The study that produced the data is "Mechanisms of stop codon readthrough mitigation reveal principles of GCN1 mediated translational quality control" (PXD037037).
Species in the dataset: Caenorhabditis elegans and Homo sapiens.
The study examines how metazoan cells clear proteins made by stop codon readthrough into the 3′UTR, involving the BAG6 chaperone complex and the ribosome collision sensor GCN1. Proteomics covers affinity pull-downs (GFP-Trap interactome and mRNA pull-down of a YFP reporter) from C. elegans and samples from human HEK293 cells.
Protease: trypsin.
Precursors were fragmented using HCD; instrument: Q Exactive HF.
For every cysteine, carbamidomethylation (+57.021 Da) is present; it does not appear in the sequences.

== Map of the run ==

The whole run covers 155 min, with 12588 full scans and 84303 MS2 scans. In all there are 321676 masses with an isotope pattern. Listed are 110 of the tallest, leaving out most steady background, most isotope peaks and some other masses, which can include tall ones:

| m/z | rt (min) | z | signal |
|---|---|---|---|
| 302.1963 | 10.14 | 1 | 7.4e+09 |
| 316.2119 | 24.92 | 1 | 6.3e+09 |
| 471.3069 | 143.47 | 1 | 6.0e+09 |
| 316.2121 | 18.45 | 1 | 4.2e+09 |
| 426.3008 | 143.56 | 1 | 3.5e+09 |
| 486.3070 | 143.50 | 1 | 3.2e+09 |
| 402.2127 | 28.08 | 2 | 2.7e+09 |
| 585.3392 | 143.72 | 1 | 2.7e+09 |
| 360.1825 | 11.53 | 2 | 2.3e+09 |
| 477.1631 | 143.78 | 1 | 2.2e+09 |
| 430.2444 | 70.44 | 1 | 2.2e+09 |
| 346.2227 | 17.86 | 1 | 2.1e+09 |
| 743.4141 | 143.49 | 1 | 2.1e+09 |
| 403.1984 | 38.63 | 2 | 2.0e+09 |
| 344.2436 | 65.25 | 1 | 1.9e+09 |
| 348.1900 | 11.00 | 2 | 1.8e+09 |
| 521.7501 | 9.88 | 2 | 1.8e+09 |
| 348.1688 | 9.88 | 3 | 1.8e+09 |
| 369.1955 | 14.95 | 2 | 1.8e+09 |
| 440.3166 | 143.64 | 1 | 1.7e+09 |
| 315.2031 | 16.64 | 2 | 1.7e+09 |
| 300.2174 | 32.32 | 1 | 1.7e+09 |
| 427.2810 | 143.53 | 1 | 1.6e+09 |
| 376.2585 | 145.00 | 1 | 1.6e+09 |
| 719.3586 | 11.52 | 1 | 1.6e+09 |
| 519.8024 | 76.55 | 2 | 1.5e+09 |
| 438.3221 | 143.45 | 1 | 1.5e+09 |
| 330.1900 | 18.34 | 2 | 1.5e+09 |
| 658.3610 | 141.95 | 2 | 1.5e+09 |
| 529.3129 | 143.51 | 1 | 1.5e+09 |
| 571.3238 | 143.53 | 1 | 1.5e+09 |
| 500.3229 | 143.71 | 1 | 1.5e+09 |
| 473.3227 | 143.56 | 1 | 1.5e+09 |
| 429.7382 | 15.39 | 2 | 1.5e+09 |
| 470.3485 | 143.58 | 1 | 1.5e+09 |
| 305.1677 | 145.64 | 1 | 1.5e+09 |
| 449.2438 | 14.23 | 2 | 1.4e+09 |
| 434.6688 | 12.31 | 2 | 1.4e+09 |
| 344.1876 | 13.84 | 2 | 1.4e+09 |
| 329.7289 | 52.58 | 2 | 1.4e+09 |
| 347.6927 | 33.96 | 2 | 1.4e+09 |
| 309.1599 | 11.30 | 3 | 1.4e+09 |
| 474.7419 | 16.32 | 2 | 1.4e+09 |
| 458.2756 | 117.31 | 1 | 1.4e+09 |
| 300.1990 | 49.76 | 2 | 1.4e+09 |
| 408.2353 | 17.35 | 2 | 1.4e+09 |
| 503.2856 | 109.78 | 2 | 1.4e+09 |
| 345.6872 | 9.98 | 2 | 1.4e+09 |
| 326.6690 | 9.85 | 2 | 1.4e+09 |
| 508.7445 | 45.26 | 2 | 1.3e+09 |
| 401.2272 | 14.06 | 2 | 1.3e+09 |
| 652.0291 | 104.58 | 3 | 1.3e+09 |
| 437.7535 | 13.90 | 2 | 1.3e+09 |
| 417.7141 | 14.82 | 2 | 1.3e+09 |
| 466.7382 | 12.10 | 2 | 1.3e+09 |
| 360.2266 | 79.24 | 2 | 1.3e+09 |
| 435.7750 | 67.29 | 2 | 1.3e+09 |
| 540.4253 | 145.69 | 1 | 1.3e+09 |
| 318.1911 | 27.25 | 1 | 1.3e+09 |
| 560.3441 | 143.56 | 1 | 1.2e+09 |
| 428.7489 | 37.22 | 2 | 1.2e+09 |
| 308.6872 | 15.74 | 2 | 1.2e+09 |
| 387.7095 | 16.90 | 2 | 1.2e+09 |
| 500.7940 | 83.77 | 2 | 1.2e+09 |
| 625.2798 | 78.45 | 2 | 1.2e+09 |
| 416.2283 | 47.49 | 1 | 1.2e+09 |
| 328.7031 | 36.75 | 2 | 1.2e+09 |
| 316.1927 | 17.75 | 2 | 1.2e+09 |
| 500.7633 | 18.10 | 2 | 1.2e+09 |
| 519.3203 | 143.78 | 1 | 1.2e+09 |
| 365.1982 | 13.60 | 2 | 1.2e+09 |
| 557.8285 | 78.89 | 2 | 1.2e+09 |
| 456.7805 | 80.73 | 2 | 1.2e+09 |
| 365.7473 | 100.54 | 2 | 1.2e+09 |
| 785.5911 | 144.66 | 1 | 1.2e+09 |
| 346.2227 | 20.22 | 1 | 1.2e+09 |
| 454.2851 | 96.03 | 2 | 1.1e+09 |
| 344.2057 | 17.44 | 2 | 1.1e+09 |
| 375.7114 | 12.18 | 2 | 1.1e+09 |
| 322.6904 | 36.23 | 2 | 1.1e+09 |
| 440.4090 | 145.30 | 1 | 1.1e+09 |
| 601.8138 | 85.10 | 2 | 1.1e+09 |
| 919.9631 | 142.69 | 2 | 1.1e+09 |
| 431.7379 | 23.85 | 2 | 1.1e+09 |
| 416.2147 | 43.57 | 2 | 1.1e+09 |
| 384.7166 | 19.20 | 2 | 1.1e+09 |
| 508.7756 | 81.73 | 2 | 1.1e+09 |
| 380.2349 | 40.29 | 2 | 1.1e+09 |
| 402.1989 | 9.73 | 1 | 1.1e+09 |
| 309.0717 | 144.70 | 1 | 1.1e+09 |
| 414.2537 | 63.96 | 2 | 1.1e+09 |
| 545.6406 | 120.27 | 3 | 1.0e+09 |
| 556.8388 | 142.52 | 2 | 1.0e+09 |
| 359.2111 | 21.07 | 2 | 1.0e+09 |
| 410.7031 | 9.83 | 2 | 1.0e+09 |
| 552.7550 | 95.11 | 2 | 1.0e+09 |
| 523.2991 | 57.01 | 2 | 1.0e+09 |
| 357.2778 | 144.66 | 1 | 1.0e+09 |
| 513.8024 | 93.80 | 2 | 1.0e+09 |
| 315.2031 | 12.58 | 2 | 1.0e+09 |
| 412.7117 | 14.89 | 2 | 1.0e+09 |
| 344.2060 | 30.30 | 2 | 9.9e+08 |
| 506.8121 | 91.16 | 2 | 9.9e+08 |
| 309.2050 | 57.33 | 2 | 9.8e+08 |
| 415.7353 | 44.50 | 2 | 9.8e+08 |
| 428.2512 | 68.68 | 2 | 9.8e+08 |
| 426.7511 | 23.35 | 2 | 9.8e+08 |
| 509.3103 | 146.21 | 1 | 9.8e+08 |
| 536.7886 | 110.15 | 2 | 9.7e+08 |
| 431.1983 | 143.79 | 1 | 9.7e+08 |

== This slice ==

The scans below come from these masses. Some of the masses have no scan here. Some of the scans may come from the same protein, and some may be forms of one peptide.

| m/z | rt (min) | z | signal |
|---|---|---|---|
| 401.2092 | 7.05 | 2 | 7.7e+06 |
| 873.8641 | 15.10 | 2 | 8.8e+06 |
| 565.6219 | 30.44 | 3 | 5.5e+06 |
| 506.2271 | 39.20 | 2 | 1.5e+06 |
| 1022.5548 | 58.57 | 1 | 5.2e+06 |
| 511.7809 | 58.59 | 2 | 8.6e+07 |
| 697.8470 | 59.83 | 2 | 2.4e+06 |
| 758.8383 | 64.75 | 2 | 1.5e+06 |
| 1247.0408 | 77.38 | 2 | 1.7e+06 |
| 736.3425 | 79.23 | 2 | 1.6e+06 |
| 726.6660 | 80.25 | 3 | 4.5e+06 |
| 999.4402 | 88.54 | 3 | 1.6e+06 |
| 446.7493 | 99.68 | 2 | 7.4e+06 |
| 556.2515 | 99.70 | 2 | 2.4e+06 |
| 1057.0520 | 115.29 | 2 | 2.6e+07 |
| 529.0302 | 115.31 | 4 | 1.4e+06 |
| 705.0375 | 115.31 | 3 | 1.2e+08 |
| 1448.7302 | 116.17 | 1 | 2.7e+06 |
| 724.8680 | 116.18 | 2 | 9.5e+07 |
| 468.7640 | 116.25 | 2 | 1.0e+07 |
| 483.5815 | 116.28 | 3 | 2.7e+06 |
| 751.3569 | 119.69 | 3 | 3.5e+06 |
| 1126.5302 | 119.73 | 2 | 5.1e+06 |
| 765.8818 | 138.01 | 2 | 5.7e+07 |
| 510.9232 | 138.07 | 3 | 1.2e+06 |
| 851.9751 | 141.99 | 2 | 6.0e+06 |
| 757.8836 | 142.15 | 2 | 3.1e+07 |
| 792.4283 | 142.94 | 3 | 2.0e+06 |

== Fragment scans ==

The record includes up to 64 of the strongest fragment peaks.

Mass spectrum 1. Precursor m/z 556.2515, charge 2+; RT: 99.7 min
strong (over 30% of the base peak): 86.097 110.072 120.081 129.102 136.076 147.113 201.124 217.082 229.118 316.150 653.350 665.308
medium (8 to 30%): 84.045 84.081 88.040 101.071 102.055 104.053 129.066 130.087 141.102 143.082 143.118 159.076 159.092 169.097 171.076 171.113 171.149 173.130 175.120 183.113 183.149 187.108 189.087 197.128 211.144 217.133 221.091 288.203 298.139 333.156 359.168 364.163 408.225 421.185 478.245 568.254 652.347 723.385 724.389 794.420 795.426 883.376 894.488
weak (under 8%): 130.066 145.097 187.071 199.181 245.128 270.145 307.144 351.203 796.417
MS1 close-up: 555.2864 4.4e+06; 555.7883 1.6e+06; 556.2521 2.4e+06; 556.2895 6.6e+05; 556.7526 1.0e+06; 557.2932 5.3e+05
Explained peaks: imm. K-NH3 at 84.081, imm. L/I at 86.097, a1 at 88.040, imm. M at 104.053, imm. F at 120.081, y1-H2O at 129.102, y1-NH3 at 130.087, y1 at 147.113, a2 at 201.124, internal-PF-CO at 217.133, b2 at 229.118, internal-PF at 245.128, b3-H2O at 298.139, y2 at 307.144, b3 at 316.150, y6++ at 333.156, y3 at 364.163, y4 at 421.185, y5 at 568.254, y6 at 665.308, y8 at 883.376
Putative peptide: DLSMPFGGCK
Posterior probability: 0.99
Close rivals: none in contention
Source protein: Aldehyde dehydrogenase domain-containing protein (alh-10, Q18822)

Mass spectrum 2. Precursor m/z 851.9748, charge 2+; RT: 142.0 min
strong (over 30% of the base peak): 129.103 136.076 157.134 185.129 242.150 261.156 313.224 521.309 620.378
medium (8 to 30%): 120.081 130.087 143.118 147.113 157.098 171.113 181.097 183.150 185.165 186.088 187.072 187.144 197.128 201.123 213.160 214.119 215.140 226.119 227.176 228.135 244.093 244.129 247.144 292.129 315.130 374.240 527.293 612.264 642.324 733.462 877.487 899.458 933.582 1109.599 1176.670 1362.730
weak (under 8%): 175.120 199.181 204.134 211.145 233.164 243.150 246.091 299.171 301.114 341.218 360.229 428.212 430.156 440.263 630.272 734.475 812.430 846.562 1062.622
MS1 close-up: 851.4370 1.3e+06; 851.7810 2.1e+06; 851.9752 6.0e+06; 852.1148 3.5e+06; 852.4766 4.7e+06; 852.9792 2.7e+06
Explained peaks: imm. F at 120.081, y1-H2O at 129.103, y1-NH3 at 130.087, internal-LG-CO at 143.118, y1 at 147.113, internal-GV at 157.098, a2 at 157.134, internal-LG at 171.113, b2 at 185.129, internal-IV-CO at 185.165, internal-GE at 187.072, internal-II-CO at 199.181, internal-SI at 201.123, internal-IV at 213.160, internal-GVG at 214.119, internal-II at 227.176, internal-LN at 228.135, b3 at 242.150, internal-EN at 244.093, y2-NH3 at 244.129, internal-VF at 247.144, y2 at 261.156, internal-GEN at 301.114, a4 at 313.224, b4 at 341.218, internal-IVF at 360.229, y3 at 374.240, internal-GENE at 430.156, y4 at 521.309, y5 at 620.378, y6 at 733.462, y8 at 933.582, y9 at 1062.622, y10 at 1176.670, y12 at 1362.730
Putative peptide: ALGVGENESIIVFLNK
Posterior probability: 0.99
Close rivals: none in contention
Source protein: Uncharacterized protein R05D3.9 (R05D3.9/R05D3.10, P34542)

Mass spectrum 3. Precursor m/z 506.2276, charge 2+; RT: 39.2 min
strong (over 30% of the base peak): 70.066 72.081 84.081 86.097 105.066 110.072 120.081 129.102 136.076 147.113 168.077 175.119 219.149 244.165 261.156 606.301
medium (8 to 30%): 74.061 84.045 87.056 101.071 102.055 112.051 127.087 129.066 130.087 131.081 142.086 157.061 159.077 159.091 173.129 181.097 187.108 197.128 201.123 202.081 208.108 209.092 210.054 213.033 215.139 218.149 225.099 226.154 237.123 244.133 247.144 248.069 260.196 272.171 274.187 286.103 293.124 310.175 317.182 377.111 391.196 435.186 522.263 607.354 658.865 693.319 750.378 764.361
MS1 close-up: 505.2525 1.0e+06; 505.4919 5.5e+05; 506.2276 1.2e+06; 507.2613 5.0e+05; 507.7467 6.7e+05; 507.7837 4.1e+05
Explained peaks: imm. P at 70.066, imm. E-H2O at 84.045, imm. K-NH3 at 84.081, imm. L/I at 86.097, imm. E at 102.055, y1-H2O at 129.102, y1-NH3 at 130.087, imm. Y at 136.076, y1 at 147.113, y2-H2O at 226.154, y2 at 244.165, b2 at 248.069, b3 at 377.111
Putative peptide: SCEIYDPK
Posterior probability: 0.95
Close rivals: none in contention
Source protein: BTB domain-containing protein (ivns-1, Q21854)

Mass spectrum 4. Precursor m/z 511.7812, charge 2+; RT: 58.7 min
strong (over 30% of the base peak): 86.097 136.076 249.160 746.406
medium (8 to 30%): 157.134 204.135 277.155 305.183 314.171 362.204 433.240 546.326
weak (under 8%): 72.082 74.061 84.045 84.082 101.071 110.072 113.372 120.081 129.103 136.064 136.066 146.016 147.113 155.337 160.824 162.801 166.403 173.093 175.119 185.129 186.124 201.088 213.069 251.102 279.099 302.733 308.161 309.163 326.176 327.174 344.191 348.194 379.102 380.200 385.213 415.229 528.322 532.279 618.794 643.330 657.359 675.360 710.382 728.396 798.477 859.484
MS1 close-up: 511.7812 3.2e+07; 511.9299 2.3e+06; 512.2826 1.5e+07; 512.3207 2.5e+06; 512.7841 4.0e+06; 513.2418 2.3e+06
Explained peaks: imm. T at 74.061, imm. E-H2O at 84.045, imm. K-NH3 at 84.082, imm. L/I at 86.097, y1-H2O at 129.103, imm. Y at 136.076, y1 at 147.113, internal-IA-CO at 157.134, internal-AE-CO at 173.093, internal-IA at 185.129, y2-H2O at 186.124, internal-AE at 201.088, y2 at 204.135, a2 at 249.160, b2 at 277.155, y3 at 305.183, internal-IAE at 314.171, y4-H2O at 344.191, b3 at 348.194, y4 at 362.204, y5-H2O at 415.229, y5 at 433.240, y6 at 546.326, y7-H2O at 657.359, y8-H2O at 728.396, y8 at 746.406, y9 at 859.484
Putative peptide: YIAELAGTGK
Posterior probability: 0.99
Close rivals: none in contention
Source protein: Enolase (enol-1, Q27527)

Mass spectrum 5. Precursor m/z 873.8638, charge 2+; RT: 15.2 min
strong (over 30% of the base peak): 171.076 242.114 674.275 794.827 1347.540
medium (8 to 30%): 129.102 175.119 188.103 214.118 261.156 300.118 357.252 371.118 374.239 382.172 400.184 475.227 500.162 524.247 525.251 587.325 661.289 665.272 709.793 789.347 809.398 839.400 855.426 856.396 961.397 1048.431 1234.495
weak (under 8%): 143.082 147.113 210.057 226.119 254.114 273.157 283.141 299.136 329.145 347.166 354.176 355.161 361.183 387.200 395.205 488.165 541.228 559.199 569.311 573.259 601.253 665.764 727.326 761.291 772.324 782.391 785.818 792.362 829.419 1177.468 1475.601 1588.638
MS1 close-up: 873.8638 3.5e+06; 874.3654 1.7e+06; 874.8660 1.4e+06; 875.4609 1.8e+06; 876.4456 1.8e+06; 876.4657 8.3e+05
Explained peaks: internal-P[Oxidation]G-CO at 143.082, internal-P[Oxidation]G at 171.076, y1 at 175.119, internal-P[Oxidation]GA at 242.114, b3-H2O at 254.114, internal-GAP[Oxidation]G at 299.136, internal-P[Oxidation]GE at 300.118, b4 at 329.145, y3 at 347.166, internal-P[Oxidation]GAP[Oxidation] at 355.161, b5-H2O at 382.172, b5 at 400.184, y4 at 475.227, internal-P[Oxidation]GAP[Oxidation]GE at 541.228, internal-P[Oxidation]GESGD at 559.199, y6 at 661.289, y13-H2O++ at 665.272, y13-NH3++ at 665.764, y13++ at 674.275, y14++ at 709.793, y7-NH3 at 772.324, y16-H2O++ at 785.818, y7 at 789.347, y16++ at 794.827, y9 at 961.397, y10 at 1048.431, y11 at 1177.468, y12 at 1234.495, y13 at 1347.540, y15 at 1475.601, y16 at 1588.638
Putative peptide: GTP[Oxidation]GAP[Oxidation]GESGDQGEQGDR
Posterior probability: 0.90
Close rivals: none in contention
Source protein: Cuticle collagen dpy-17 (dpy-17, Q20778)

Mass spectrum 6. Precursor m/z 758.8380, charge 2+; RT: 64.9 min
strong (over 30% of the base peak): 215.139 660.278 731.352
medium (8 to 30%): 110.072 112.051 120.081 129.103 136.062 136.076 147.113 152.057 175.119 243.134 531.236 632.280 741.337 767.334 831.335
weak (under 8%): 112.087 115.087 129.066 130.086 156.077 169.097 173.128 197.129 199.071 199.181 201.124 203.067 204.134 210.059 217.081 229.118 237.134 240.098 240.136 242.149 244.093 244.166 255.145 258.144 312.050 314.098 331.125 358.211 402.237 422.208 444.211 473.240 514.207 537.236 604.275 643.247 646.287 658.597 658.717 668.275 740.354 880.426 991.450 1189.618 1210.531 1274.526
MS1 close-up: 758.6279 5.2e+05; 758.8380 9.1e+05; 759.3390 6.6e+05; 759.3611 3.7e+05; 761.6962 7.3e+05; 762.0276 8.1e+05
Explained peaks: y1-H2O at 129.103, y1-NH3 at 130.086, imm. Y at 136.076, y1 at 147.113, a2 at 215.139, b2 at 243.134, y2-NH3 at 258.144, internal-SDQ at 331.125, y3-CH4SO at 358.211, y3 at 422.208, internal-SDQI at 444.211, y4 at 537.236, y5-CH4SO at 604.275, y5 at 668.275, y6 at 831.335, y7-CH4SO at 880.426, y10 at 1274.526
Putative peptide: LESDQIYMDM[Oxidation]QK
Posterior probability: 0.99
Close rivals: none in contention
Source protein: Cuticle collagen dpy-17 (dpy-17, Q20778)

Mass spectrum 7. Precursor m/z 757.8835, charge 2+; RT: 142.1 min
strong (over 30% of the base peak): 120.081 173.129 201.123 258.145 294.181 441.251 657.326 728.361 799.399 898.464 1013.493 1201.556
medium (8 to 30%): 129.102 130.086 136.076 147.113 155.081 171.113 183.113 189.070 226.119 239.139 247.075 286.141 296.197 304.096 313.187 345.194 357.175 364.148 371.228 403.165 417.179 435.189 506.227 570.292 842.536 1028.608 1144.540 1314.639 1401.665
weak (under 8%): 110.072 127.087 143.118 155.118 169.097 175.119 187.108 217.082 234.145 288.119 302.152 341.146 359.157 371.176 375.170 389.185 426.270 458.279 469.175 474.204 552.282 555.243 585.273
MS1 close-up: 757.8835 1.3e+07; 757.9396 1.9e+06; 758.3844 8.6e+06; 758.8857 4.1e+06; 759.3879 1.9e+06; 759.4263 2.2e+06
Explained peaks: imm. F at 120.081, y1-H2O at 129.102, y1-NH3 at 130.086, internal-IG-CO at 143.118, y1 at 147.113, internal-IG at 171.113, a2 at 173.129, b2-H2O at 183.113, internal-GM at 189.070, b2 at 201.123, internal-SE at 217.082, internal-MD at 247.075, internal-SIG at 258.145, internal-DVA at 286.141, internal-ASE at 288.119, y2 at 294.181, b3-H2O at 296.197, internal-IGM at 302.152, internal-GMD at 304.096, internal-DVAA at 357.175, internal-AASE at 359.157, internal-SEF at 364.148, b4 at 371.228, internal-SIGM at 389.185, internal-GMDV at 403.165, internal-IGMD at 417.179, internal-ASEF at 435.189, y3 at 441.251, y4-H2O at 552.282, y4 at 570.292, y5 at 657.326, y6 at 728.361, y7 at 799.399, y8 at 898.464, y9 at 1013.493, y10 at 1144.540, y11 at 1201.556, y12 at 1314.639, y13 at 1401.665
Putative peptide: ISIGMDVAASEFFK
Posterior probability: 0.99
Close rivals: none in contention
Source protein: Enolase (enol-1, Q27527)

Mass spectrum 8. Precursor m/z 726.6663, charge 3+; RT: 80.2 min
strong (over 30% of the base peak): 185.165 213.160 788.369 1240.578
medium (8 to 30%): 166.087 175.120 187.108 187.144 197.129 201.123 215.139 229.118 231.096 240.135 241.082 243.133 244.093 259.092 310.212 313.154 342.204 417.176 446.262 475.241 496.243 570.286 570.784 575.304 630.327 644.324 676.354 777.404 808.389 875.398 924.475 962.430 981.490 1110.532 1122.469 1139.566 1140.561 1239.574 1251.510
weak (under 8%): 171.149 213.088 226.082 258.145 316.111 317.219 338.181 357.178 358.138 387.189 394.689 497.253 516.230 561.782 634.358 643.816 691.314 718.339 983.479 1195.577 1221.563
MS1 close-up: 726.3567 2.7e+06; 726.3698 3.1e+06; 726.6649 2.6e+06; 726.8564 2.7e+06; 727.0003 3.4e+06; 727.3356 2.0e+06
Explained peaks: y1 at 175.120, a2 at 187.144, b2-H2O at 197.129, b2 at 215.139, b3-H2O at 310.212, y2 at 338.181, internal-LEN at 357.178, internal-NEN at 358.138, y6++ at 394.689, y3 at 475.241, y5 at 691.314, y6 at 788.369, y7 at 875.398, y8 at 962.430, y9 at 1122.469, y10 at 1251.510
Putative peptide: LTLENENIECSSPTDHYR
Posterior probability: 0.99
Close rivals: none in contention
Source protein: Uncharacterized protein R05D3.9 (R05D3.9/R05D3.10, P34542)
Probable co-eluting peptide: LVEEGFTTEEAVK/2 at m/z 726.37, with b2 at 213.160, y3 at 317.219, b3 at 342.204, y4 at 446.262, y5 at 575.304, y6 at 676.354, y7 at 777.404, y9 at 981.490, y10 at 1110.532, y11 at 1239.574

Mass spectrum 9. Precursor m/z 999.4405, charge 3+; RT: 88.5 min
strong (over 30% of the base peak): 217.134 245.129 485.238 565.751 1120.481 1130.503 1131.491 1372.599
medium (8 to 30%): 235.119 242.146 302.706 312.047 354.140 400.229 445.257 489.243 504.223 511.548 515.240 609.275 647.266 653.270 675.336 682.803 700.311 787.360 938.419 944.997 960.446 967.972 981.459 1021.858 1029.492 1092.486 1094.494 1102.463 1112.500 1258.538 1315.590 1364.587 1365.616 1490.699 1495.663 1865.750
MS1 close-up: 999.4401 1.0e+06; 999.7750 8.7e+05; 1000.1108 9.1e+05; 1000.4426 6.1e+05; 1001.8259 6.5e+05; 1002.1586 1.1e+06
Explained peaks: internal-PF-CO at 217.134, b2 at 235.119, internal-PF at 245.129, internal-HSE at 354.140, b4 at 445.257, y4 at 485.238, y10++ at 565.751, b13++ at 609.275, b6 at 675.336, b14++ at 682.803, y7 at 787.360, y18++ at 938.419, b11 at 960.446, a12 at 1092.486, b12-H2O at 1102.463, y10-H2O at 1112.500, b12 at 1120.481, y10 at 1130.503, y12 at 1258.538, y13 at 1315.590, b14 at 1364.587, y14 at 1372.599, b15 at 1495.663
Putative peptide: HPPITEGGGGGCPFMQGGGAP[Oxidation]TESSQHSEL selected as M+1
Posterior probability: 0.90
Close rivals: none in contention
Source protein: Uncharacterized protein R05D3.9 (R05D3.9/R05D3.10, P34542)

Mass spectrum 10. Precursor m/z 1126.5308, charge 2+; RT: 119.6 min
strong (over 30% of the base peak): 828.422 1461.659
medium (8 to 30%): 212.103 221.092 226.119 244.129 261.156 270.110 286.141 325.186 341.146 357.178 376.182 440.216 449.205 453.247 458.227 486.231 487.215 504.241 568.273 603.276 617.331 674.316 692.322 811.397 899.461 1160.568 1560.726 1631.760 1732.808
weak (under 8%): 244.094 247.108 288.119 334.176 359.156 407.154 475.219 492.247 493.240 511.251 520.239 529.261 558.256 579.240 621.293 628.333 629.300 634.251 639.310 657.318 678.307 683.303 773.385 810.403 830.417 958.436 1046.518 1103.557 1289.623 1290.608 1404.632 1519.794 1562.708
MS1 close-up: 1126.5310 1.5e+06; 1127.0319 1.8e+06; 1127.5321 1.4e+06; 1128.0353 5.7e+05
Explained peaks: internal-PN at 212.103, b2 at 221.092, internal-QD at 244.094, y2-NH3 at 244.129, y2 at 261.156, internal-DAT-H2O at 270.110, internal-GLD at 286.141, internal-DAT at 288.119, internal-PNI at 325.186, b3 at 334.176, internal-IQD at 357.178, y3-NH3 at 359.156, y3 at 376.182, b4 at 449.205, internal-PNIQ at 453.247, y4-H2O at 486.231, y4-NH3 at 487.215, a5 at 492.247, y4 at 504.241, b5 at 520.239, internal-PNIQD at 568.273, b6-H2O at 603.276, y5 at 617.331, b6 at 621.293, b7-H2O at 674.316, b7 at 692.322, b8-H2O at 773.385, y7-H2O at 810.403, y7-NH3 at 811.397, y7 at 828.422, y8 at 899.461, y9 at 1046.518, y10 at 1103.557, y11 at 1160.568, y12 at 1289.623, y13 at 1404.632, y14 at 1461.659, y15 at 1560.726, y16 at 1631.760, y17 at 1732.808
Putative peptide: YGLDATAVGDEGGFAPNIQDNK
Posterior probability: 0.99
Close rivals: none in contention
Source protein: Enolase (enol-1, Q27527)

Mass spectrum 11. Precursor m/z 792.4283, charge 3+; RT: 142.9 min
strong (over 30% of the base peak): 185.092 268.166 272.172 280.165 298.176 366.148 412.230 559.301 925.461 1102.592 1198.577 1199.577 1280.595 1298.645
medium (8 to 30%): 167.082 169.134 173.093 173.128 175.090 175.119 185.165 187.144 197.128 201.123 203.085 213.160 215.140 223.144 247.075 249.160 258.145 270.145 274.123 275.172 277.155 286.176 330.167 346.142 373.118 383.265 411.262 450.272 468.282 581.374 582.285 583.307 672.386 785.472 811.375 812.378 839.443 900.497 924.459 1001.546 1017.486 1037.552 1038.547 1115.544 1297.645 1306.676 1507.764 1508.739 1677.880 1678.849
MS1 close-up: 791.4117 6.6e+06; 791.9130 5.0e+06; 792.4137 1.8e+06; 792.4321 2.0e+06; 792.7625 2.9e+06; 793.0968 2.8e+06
Explained peaks: y2-NH3 at 258.145, b3-H2O at 270.145, y2 at 275.172, y3 at 412.230, y4 at 559.301, y5 at 672.386, y6 at 785.472, y15++ at 839.443, y7 at 900.497, y8 at 1001.546, y9 at 1102.592, y11 at 1306.676, y13 at 1507.764, y15 at 1677.880
Putative peptide: SSIPSIIGISNGFTTDLLFHQK
Posterior probability: 0.99
Close rivals: none in contention
Source protein: Uncharacterized protein R05D3.9 (R05D3.9/R05D3.10, P34542)

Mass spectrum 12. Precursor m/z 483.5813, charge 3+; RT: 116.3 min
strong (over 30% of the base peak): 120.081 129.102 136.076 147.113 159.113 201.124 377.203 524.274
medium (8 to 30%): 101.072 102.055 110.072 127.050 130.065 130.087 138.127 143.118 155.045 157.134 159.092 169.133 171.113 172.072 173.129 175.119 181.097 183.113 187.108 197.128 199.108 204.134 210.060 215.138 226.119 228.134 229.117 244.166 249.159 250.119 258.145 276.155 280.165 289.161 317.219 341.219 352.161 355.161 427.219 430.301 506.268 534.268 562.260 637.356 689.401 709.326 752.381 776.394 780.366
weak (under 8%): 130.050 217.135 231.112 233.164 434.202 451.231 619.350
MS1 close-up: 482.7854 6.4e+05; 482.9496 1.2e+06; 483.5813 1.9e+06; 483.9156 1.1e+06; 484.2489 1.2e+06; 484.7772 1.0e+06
Explained peaks: imm. E at 102.055, imm. F at 120.081, y1-H2O at 129.102, y1-NH3 at 130.087, y1 at 147.113, b2-NH3 at 155.045, b2 at 172.072, y2-H2O at 258.145, y2 at 276.155, b4-H2O at 352.161, y3 at 377.203, internal-PTVE at 427.219, b5-H2O at 451.231, y4 at 524.274, y5-H2O at 619.350, y5 at 637.356, y6 at 752.381
Putative peptide: GNPTVEVDLFTEK
Posterior probability: 0.99
Close rivals: none in contention
Source protein: Enolase (enol-1, Q27527)
Probable co-eluting peptide: FRETIELQIGLK/3 at m/z 482.95, with y3 at 317.219, y4 at 430.301, b4 at 534.268, b6 at 776.394

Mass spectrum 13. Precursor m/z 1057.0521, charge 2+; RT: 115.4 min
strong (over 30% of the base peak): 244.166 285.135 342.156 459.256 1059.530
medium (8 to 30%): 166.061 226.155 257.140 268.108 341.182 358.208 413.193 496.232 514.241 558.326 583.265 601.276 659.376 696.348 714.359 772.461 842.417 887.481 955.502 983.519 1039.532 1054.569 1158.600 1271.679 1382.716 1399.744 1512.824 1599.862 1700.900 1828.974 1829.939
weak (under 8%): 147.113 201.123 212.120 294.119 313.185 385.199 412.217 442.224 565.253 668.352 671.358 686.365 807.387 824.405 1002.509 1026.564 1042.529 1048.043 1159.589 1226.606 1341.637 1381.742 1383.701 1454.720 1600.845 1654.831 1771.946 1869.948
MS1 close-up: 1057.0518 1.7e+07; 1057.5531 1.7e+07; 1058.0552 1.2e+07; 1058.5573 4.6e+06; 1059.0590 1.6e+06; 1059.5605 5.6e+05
Explained peaks: y1 at 147.113, internal-SI at 201.123, y2-H2O at 226.155, y2 at 244.166, a2 at 257.140, b2 at 285.135, y3-NH3 at 341.182, b3 at 342.156, y3 at 358.208, a4 at 385.199, internal-VTNP at 412.217, b4 at 413.193, y4-NH3 at 442.224, y4 at 459.256, b5-H2O at 496.232, b5 at 514.241, y5 at 558.326, b6-H2O at 583.265, b6 at 601.276, y6 at 659.376, a7 at 686.365, b7-H2O at 696.348, b7 at 714.359, y7 at 772.461, b8-H2O at 824.405, b8 at 842.417, y8 at 887.481, b9 at 955.502, y19++ at 983.519, y9 at 1002.509, parent-H2O++ at 1048.043, b10 at 1054.569, y10 at 1059.530, y11 at 1158.600, b12 at 1226.606, y12 at 1271.679, b13 at 1341.637, y13-H2O at 1381.742, y13-NH3 at 1382.716, y13 at 1399.744, b14 at 1454.720, y14 at 1512.824, y15 at 1599.862, b16 at 1654.831, y16 at 1700.900, y17 at 1771.946, y18 at 1828.974, b18 at 1869.948
Putative peptide: FHGATSIQLVGDDLTVTNPK
Posterior probability: 0.99
Close rivals: none in contention
Source protein: Enolase (enol-1, Q27527)

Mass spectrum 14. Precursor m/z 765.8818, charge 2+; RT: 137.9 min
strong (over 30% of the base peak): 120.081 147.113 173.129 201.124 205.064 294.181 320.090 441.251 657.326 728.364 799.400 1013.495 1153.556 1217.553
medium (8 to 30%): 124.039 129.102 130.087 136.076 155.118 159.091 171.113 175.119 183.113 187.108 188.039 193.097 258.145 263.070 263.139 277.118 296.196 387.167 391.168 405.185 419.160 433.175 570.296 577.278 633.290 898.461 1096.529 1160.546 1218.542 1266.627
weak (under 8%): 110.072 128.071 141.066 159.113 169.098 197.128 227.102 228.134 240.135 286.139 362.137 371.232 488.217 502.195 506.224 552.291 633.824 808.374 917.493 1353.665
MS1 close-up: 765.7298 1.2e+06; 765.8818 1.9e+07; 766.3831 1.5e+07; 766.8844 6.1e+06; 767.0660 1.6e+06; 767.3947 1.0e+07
Against scan 7, the neutral mass is about 16.00 Da heavier. Shared peaks include that scan's y2, y3, y4, y5, y6, y7, y8 and y9. Moved by the same mass: scan 7's y11 to 1217.553.
Explained peaks: imm. F at 120.081, y1-H2O at 129.102, y1-NH3 at 130.087, y1 at 147.113, internal-IG at 171.113, a2 at 173.129, b2-H2O at 183.113, b2 at 201.124, internal-GM[Oxidation] at 205.064, internal-SIG-H2O at 240.135, internal-SIG at 258.145, internal-M[Oxidation]D at 263.070, internal-EF at 277.118, internal-DVA at 286.139, y2 at 294.181, b3-H2O at 296.196, internal-GM[Oxidation]D at 320.090, internal-M[Oxidation]DV at 362.137, b4 at 371.232, internal-GM[Oxidation]DV at 419.160, internal-IGM[Oxidation]D at 433.175, y3 at 441.251, y4 at 570.296, b6 at 633.290, y5 at 657.326, y6 at 728.364, y7 at 799.400, y8 at 898.461, y9 at 1013.495, y10-CH4SO at 1096.529, y11-CH4SO at 1153.556, y11 at 1217.553, y13-CH4SO at 1353.665
Putative peptide: ISIGM[Oxidation]DVAASEFFK
Posterior probability: 0.99
Close rivals: none in contention
Source protein: Enolase (enol-1, Q27527)

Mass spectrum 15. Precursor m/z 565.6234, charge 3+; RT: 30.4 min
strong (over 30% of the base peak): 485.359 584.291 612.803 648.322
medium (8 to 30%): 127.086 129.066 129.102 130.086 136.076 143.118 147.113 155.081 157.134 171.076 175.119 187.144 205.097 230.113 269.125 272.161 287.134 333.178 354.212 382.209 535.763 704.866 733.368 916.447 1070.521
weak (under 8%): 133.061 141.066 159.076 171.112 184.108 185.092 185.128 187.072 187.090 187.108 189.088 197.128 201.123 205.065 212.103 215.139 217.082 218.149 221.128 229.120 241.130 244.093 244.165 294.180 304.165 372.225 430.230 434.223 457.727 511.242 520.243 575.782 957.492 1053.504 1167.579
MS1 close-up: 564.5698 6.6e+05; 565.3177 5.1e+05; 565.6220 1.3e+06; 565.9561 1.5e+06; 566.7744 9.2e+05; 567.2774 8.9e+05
Explained peaks: internal-GP-CO at 127.086, b2 at 129.066, y1-H2O at 129.102, y1-NH3 at 130.086, internal-TG-H2O at 141.066, internal-GI-CO at 143.118, y1 at 147.113, internal-GP at 155.081, internal-IA-CO at 157.134, internal-TG at 159.076, internal-P[Oxidation]G at 171.076, internal-GI at 171.112, internal-IA at 185.128, internal-GE at 187.072, b3-H2O at 212.103, b3 at 230.113, b4-H2O at 269.125, internal-TGI at 272.161, b4 at 287.134, y3 at 333.178, b5-H2O at 382.209, y10++ at 535.763, y11-NH3++ at 575.782, y11++ at 584.291, y12++ at 612.803, y13++ at 648.322, y14++ at 704.866, y15++ at 733.368, y10-NH3 at 1053.504, y10 at 1070.521, y11 at 1167.579
Putative peptide: GATGIAGPP[Oxidation]GERGPQGEK
Posterior probability: 0.50
Close rivals: GATGIAGPPGERGP[Oxidation]QGEK [0.20]
The site of the modification is ambiguous.
Source protein: Cuticle collagen dpy-17 (dpy-17, Q20778), if the peptide is right

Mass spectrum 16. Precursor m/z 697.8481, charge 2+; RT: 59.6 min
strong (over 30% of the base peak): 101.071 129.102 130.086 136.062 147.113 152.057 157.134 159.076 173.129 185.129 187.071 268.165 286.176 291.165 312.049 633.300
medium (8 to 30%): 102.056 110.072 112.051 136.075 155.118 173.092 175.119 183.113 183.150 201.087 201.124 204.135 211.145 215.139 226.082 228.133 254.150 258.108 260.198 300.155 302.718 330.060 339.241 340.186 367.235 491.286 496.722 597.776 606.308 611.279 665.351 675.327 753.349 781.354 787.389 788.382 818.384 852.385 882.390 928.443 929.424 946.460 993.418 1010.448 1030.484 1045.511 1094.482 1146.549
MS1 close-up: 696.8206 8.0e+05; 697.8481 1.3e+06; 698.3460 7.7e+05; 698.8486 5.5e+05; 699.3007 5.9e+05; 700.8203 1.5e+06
Explained peaks: imm. Q at 101.071, imm. E at 102.056, y1-H2O at 129.102, y1-NH3 at 130.086, y1 at 147.113, a2 at 157.134, b2 at 185.129, y2 at 204.135, b3-H2O at 268.165, b3 at 286.176, y3 at 291.165, b4-H2O at 367.235, y5 at 491.286, y9-H2O++ at 496.722, y6 at 606.308, y7 at 753.349, y8 at 882.390, y9-NH3 at 993.418, y9 at 1010.448, y10-CH4SO at 1045.511
Putative peptide: ALTVQEM[Oxidation]DSLSGK
Posterior probability: 0.99
Close rivals: none in contention
Source protein: Uncharacterized protein R05D3.9 (R05D3.9/R05D3.10, P34542)

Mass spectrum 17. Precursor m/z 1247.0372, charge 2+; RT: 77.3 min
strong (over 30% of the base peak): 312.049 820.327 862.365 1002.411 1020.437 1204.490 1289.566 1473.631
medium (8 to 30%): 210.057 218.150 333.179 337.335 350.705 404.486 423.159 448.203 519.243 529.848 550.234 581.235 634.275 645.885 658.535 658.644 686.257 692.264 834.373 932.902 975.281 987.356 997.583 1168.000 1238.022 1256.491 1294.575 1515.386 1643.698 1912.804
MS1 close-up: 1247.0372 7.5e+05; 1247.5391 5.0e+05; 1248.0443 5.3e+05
Explained peaks: y2 at 218.150, y3 at 333.179, internal-P[Oxidation]GHD at 423.159, y4 at 448.203, y5 at 519.243, b6 at 581.235, y6 at 634.275, y8 at 820.327, b11-H2O at 1002.411, b11 at 1020.437, y24++ at 1168.000, y12 at 1204.490, parent-H2O++ at 1238.022, b14 at 1289.566, y15 at 1473.631, y20 at 1912.804
Putative peptide: GTP[Oxidation]GHDGPDGIP[Oxidation]GVP[Oxidation]GVDGEDADDAK
Posterior probability: 0.35
Close rivals: none in contention
Source protein: Cuticle collagen dpy-17 (dpy-17, Q20778), if the peptide is right

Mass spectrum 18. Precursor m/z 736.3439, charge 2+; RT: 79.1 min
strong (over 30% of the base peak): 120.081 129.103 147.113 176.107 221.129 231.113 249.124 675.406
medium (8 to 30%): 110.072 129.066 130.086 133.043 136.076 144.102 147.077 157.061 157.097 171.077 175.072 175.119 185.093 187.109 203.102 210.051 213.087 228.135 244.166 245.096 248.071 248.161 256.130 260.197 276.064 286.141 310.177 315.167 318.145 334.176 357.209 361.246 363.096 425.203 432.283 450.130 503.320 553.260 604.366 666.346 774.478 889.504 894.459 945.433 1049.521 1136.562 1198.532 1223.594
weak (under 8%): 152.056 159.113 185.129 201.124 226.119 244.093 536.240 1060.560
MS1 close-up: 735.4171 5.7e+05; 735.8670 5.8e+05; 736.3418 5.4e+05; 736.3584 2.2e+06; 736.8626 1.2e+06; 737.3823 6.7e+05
Explained peaks: y1-H2O at 129.103, y1-NH3 at 130.086, imm. C(cam) at 133.043, imm. Y at 136.076, a2 at 147.077, y1 at 147.113, b2-H2O at 157.061, b2 at 175.072, b3-H2O at 256.130, y2 at 310.177, internal-SCD at 363.096, y3 at 425.203, y4-NH3 at 536.240, y4 at 553.260, y5 at 666.346, y7 at 894.459, y10 at 1198.532
Putative peptide: SSVGSCDIIQDYK
Posterior probability: 0.99
Close rivals: none in contention
Source protein: BTB domain-containing protein (ivns-1, Q21854)

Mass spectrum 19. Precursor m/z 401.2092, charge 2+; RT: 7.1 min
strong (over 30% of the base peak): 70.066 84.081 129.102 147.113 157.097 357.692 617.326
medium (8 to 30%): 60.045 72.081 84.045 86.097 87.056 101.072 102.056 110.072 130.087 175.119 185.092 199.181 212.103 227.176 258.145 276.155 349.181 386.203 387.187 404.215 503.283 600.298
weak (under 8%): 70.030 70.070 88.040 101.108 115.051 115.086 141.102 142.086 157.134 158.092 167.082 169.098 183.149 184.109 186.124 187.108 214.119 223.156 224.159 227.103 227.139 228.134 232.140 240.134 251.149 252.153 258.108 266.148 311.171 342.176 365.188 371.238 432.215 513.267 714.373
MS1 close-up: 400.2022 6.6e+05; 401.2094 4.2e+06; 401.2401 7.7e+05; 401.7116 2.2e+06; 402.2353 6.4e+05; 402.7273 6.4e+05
Explained peaks: a1 at 60.045, imm. P at 70.066, imm. V at 72.081, imm. E-H2O at 84.045, imm. K-NH3 at 84.081, imm. N at 87.056, imm. Q at 101.072, imm. K at 101.108, imm. E at 102.056, y1-H2O at 129.102, y1-NH3 at 130.087, y1 at 147.113, a2 at 157.097, b2-H2O at 167.082, internal-PN-CO at 184.109, b2 at 185.092, internal-NV-CO at 186.124, internal-PN at 212.103, internal-NV at 214.119, internal-VQ at 228.134, internal-QE at 258.108, y2-H2O at 258.145, y2 at 276.155, internal-PNV at 311.171, internal-NVQ at 342.176, y6-NH3++ at 349.181, y6++ at 357.692, y3-H2O at 386.203, y3-NH3 at 387.187, y3 at 404.215, y4 at 503.283, y5-NH3 at 600.298, y5 at 617.326, y6 at 714.373
Putative peptide: SPNVQEK
Posterior probability: 0.99
Close rivals: none in contention
Source protein: Uncharacterized protein R05D3.9 (R05D3.9/R05D3.10, P34542)

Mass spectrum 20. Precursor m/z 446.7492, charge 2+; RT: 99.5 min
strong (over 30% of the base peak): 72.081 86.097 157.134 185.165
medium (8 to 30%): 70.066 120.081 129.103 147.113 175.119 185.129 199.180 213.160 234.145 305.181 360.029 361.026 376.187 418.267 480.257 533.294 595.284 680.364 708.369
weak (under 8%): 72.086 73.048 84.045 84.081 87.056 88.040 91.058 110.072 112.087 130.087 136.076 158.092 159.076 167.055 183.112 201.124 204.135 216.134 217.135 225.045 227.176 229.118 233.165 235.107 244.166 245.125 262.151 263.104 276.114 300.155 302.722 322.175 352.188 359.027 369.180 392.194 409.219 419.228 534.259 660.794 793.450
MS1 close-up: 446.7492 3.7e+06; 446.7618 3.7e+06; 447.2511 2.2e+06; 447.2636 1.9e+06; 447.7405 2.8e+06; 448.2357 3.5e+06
Explained peaks: imm. L/I at 86.097, imm. D at 88.040, imm. R-NH3 at 112.087, imm. F at 120.081, a2 at 157.134, y1-NH3 at 158.092, y1 at 175.119, b2 at 185.129, internal-LL-CO at 199.180, internal-LD-CO at 201.124, internal-LL at 227.176, internal-LD at 229.118, internal-FS at 235.107, y2-NH3 at 245.125, y2 at 262.151, internal-LDA at 300.155, y3-NH3 at 392.194, y3 at 409.219, y4 at 480.257, y5 at 595.284, y6 at 708.369
Putative peptide: ALLDAFSR
Posterior probability: 0.99
Close rivals: none in contention
Source protein: Uncharacterized protein R05D3.9 (R05D3.9/R05D3.10, P34542)

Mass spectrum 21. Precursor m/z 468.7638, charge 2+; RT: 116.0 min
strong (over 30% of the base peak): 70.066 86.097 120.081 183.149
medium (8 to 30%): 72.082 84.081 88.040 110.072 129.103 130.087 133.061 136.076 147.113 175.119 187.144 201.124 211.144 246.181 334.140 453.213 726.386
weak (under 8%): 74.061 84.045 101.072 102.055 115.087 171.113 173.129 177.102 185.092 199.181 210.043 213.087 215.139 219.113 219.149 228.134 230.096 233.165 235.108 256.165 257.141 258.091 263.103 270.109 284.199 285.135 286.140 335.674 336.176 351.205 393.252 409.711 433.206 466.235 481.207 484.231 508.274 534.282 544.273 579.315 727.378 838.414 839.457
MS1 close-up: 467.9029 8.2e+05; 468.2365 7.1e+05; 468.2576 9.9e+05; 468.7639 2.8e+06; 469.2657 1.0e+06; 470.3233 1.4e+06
Explained peaks: imm. P at 70.066, imm. V at 72.082, imm. K-NH3 at 84.081, imm. L/I at 86.097, imm. D at 88.040, imm. F at 120.081, y1-H2O at 129.103, y1-NH3 at 130.087, y1 at 147.113, a2 at 183.149, b2 at 211.144, internal-FA at 219.113, internal-DF-CO at 235.108, y2 at 246.181, internal-DF at 263.103, internal-FAD at 334.140, y3 at 393.252, internal-ADFV at 433.206, internal-FADF at 481.207, y4 at 508.274, b5 at 544.273, y5 at 579.315, y6 at 726.386, y7 at 839.457
Putative peptide: PIFADFVK
Posterior probability: 0.99
Close rivals: none in contention
Source protein: Aldehyde dehydrogenase domain-containing protein (alh-10, Q18822)

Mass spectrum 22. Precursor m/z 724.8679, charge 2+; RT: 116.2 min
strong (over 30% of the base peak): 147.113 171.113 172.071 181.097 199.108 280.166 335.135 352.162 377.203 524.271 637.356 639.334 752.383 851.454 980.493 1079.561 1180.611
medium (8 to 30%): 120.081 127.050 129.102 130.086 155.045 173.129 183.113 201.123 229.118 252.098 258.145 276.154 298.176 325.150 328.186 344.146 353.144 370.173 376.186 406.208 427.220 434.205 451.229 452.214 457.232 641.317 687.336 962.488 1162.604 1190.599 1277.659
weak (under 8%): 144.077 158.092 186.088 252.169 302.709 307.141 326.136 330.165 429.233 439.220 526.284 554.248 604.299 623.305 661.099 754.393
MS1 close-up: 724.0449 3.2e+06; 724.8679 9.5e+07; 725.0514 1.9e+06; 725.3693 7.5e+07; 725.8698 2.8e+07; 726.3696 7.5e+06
Same neutral mass as scan 12, in a different charge state and at about the same time. Recurring here: that scan's b2, y1, y2, y3, y4, y5 and y6.
Explained peaks: imm. F at 120.081, y1-H2O at 129.102, y1-NH3 at 130.086, a2 at 144.077, y1 at 147.113, b2-NH3 at 155.045, internal-PT-CO at 171.113, b2 at 172.071, internal-TV-CO at 173.129, internal-PT-H2O at 181.097, internal-TV-H2O at 183.113, internal-PT at 199.108, internal-TV at 201.123, internal-VE at 229.118, b3-NH3 at 252.098, y2-H2O at 258.145, y2 at 276.154, internal-PTV-H2O at 280.166, internal-PTV at 298.176, internal-EVD-H2O at 326.136, internal-VEV at 328.186, internal-TVE at 330.165, internal-EVD at 344.146, b4-H2O at 352.162, b4-NH3 at 353.144, b4 at 370.173, internal-DLF at 376.186, y3 at 377.203, internal-PTVE at 427.220, internal-TVEV at 429.233, b5-H2O at 451.229, b5-NH3 at 452.214, internal-EVDL at 457.232, y4 at 524.271, internal-PTVEV at 526.284, y5 at 637.356, y11++ at 639.334, internal-PTVEVD at 641.317, y6 at 752.383, y7 at 851.454, y8-H2O at 962.488, y8 at 980.493, y9 at 1079.561, y10-H2O at 1162.604, y10 at 1180.611, y11 at 1277.659
Putative peptide: GNPTVEVDLFTEK
Posterior probability: 0.99
Close rivals: none in contention
Source protein: Enolase (enol-1, Q27527)

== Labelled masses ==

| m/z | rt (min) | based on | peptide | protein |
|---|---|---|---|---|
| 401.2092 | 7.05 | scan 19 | SPNVQEK | R05D3.9/R05D3.10 |
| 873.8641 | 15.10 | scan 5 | GTP[Oxidation]GAP[Oxidation]GESGDQGEQGDR | dpy-17 |
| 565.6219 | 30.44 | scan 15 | GATGIAGPP[Oxidation]GERGPQGEK (uncertain) | dpy-17, if the peptide is right |
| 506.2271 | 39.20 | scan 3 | SCEIYDPK | ivns-1 |
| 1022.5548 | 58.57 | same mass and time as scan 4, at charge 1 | YIAELAGTGK | enol-1 |
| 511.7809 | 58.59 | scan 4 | YIAELAGTGK | enol-1 |
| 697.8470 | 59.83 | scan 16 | ALTVQEM[Oxidation]DSLSGK | R05D3.9/R05D3.10 |
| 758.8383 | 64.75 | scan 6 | LESDQIYMDM[Oxidation]QK | dpy-17 |
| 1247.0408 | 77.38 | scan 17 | GTP[Oxidation]GHDGPDGIP[Oxidation]GVP[Oxidation]GVDGEDADDAK (only a guess) | dpy-17, if the peptide is right |
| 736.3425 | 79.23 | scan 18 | SSVGSCDIIQDYK | ivns-1 |
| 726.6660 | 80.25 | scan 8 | LTLENENIECSSPTDHYR | R05D3.9/R05D3.10 |
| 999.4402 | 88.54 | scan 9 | HPPITEGGGGGCPFMQGGGAP[Oxidation]TESSQHSEL selected as M+1 | R05D3.9/R05D3.10 |
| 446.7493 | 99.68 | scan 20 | ALLDAFSR | R05D3.9/R05D3.10 |
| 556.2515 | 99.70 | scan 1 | DLSMPFGGCK | alh-10 |
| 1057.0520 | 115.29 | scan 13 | FHGATSIQLVGDDLTVTNPK | enol-1 |
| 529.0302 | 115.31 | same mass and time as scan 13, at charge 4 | FHGATSIQLVGDDLTVTNPK | enol-1 |
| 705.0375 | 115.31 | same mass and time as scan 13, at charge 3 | FHGATSIQLVGDDLTVTNPK | enol-1 |
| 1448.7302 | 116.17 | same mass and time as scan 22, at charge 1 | GNPTVEVDLFTEK | enol-1 |
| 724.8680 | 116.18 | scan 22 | GNPTVEVDLFTEK | enol-1 |
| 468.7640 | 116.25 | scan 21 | PIFADFVK | alh-10 |
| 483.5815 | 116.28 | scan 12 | GNPTVEVDLFTEK | enol-1 |
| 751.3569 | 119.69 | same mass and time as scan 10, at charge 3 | YGLDATAVGDEGGFAPNIQDNK | enol-1 |
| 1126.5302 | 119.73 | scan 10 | YGLDATAVGDEGGFAPNIQDNK | enol-1 |
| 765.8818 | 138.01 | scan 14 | ISIGM[Oxidation]DVAASEFFK | enol-1 |
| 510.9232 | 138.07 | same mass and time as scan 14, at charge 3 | ISIGM[Oxidation]DVAASEFFK | enol-1 |
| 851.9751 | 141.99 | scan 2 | ALGVGENESIIVFLNK | R05D3.9/R05D3.10 |
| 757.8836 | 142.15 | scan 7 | ISIGMDVAASEFFK | enol-1 |
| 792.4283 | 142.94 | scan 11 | SSIPSIIGISNGFTTDLLFHQK | R05D3.9/R05D3.10 |

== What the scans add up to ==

- Scans 1 and 21: 2 peptides of Aldehyde dehydrogenase domain-containing protein (alh-10, Q18822). These scans cover residues 317-324 and 467-476 of its 506 residues.
- Scans 2, 8, 9, 11, 16, 19 and 20: 7 peptides of Uncharacterized protein R05D3.9 (R05D3.9/R05D3.10, P34542). These scans cover residues 84-90, 113-130, 172-179, 202-214, 458-479, 526-541 and 617-646 of its 646 residues.
- Scans 3 and 18: 2 peptides of BTB domain-containing protein (ivns-1, Q21854). These scans cover residues 351-363 and 578-585 of its 817 residues.
- Scans 4, 7, 10, 12, 13, 14 and 22: 5 peptides of Enolase (enol-1, Q27527). These scans cover residues 16-28, 133-142, 200-221, 240-253 and 308-327 of its 434 residues.
- Scans 5 and 6: 2 peptides of Cuticle collagen dpy-17 (dpy-17, Q20778). These scans cover residues 47-58 and 273-290 of its 352 residues. Scans 15 and 17 may belong here too.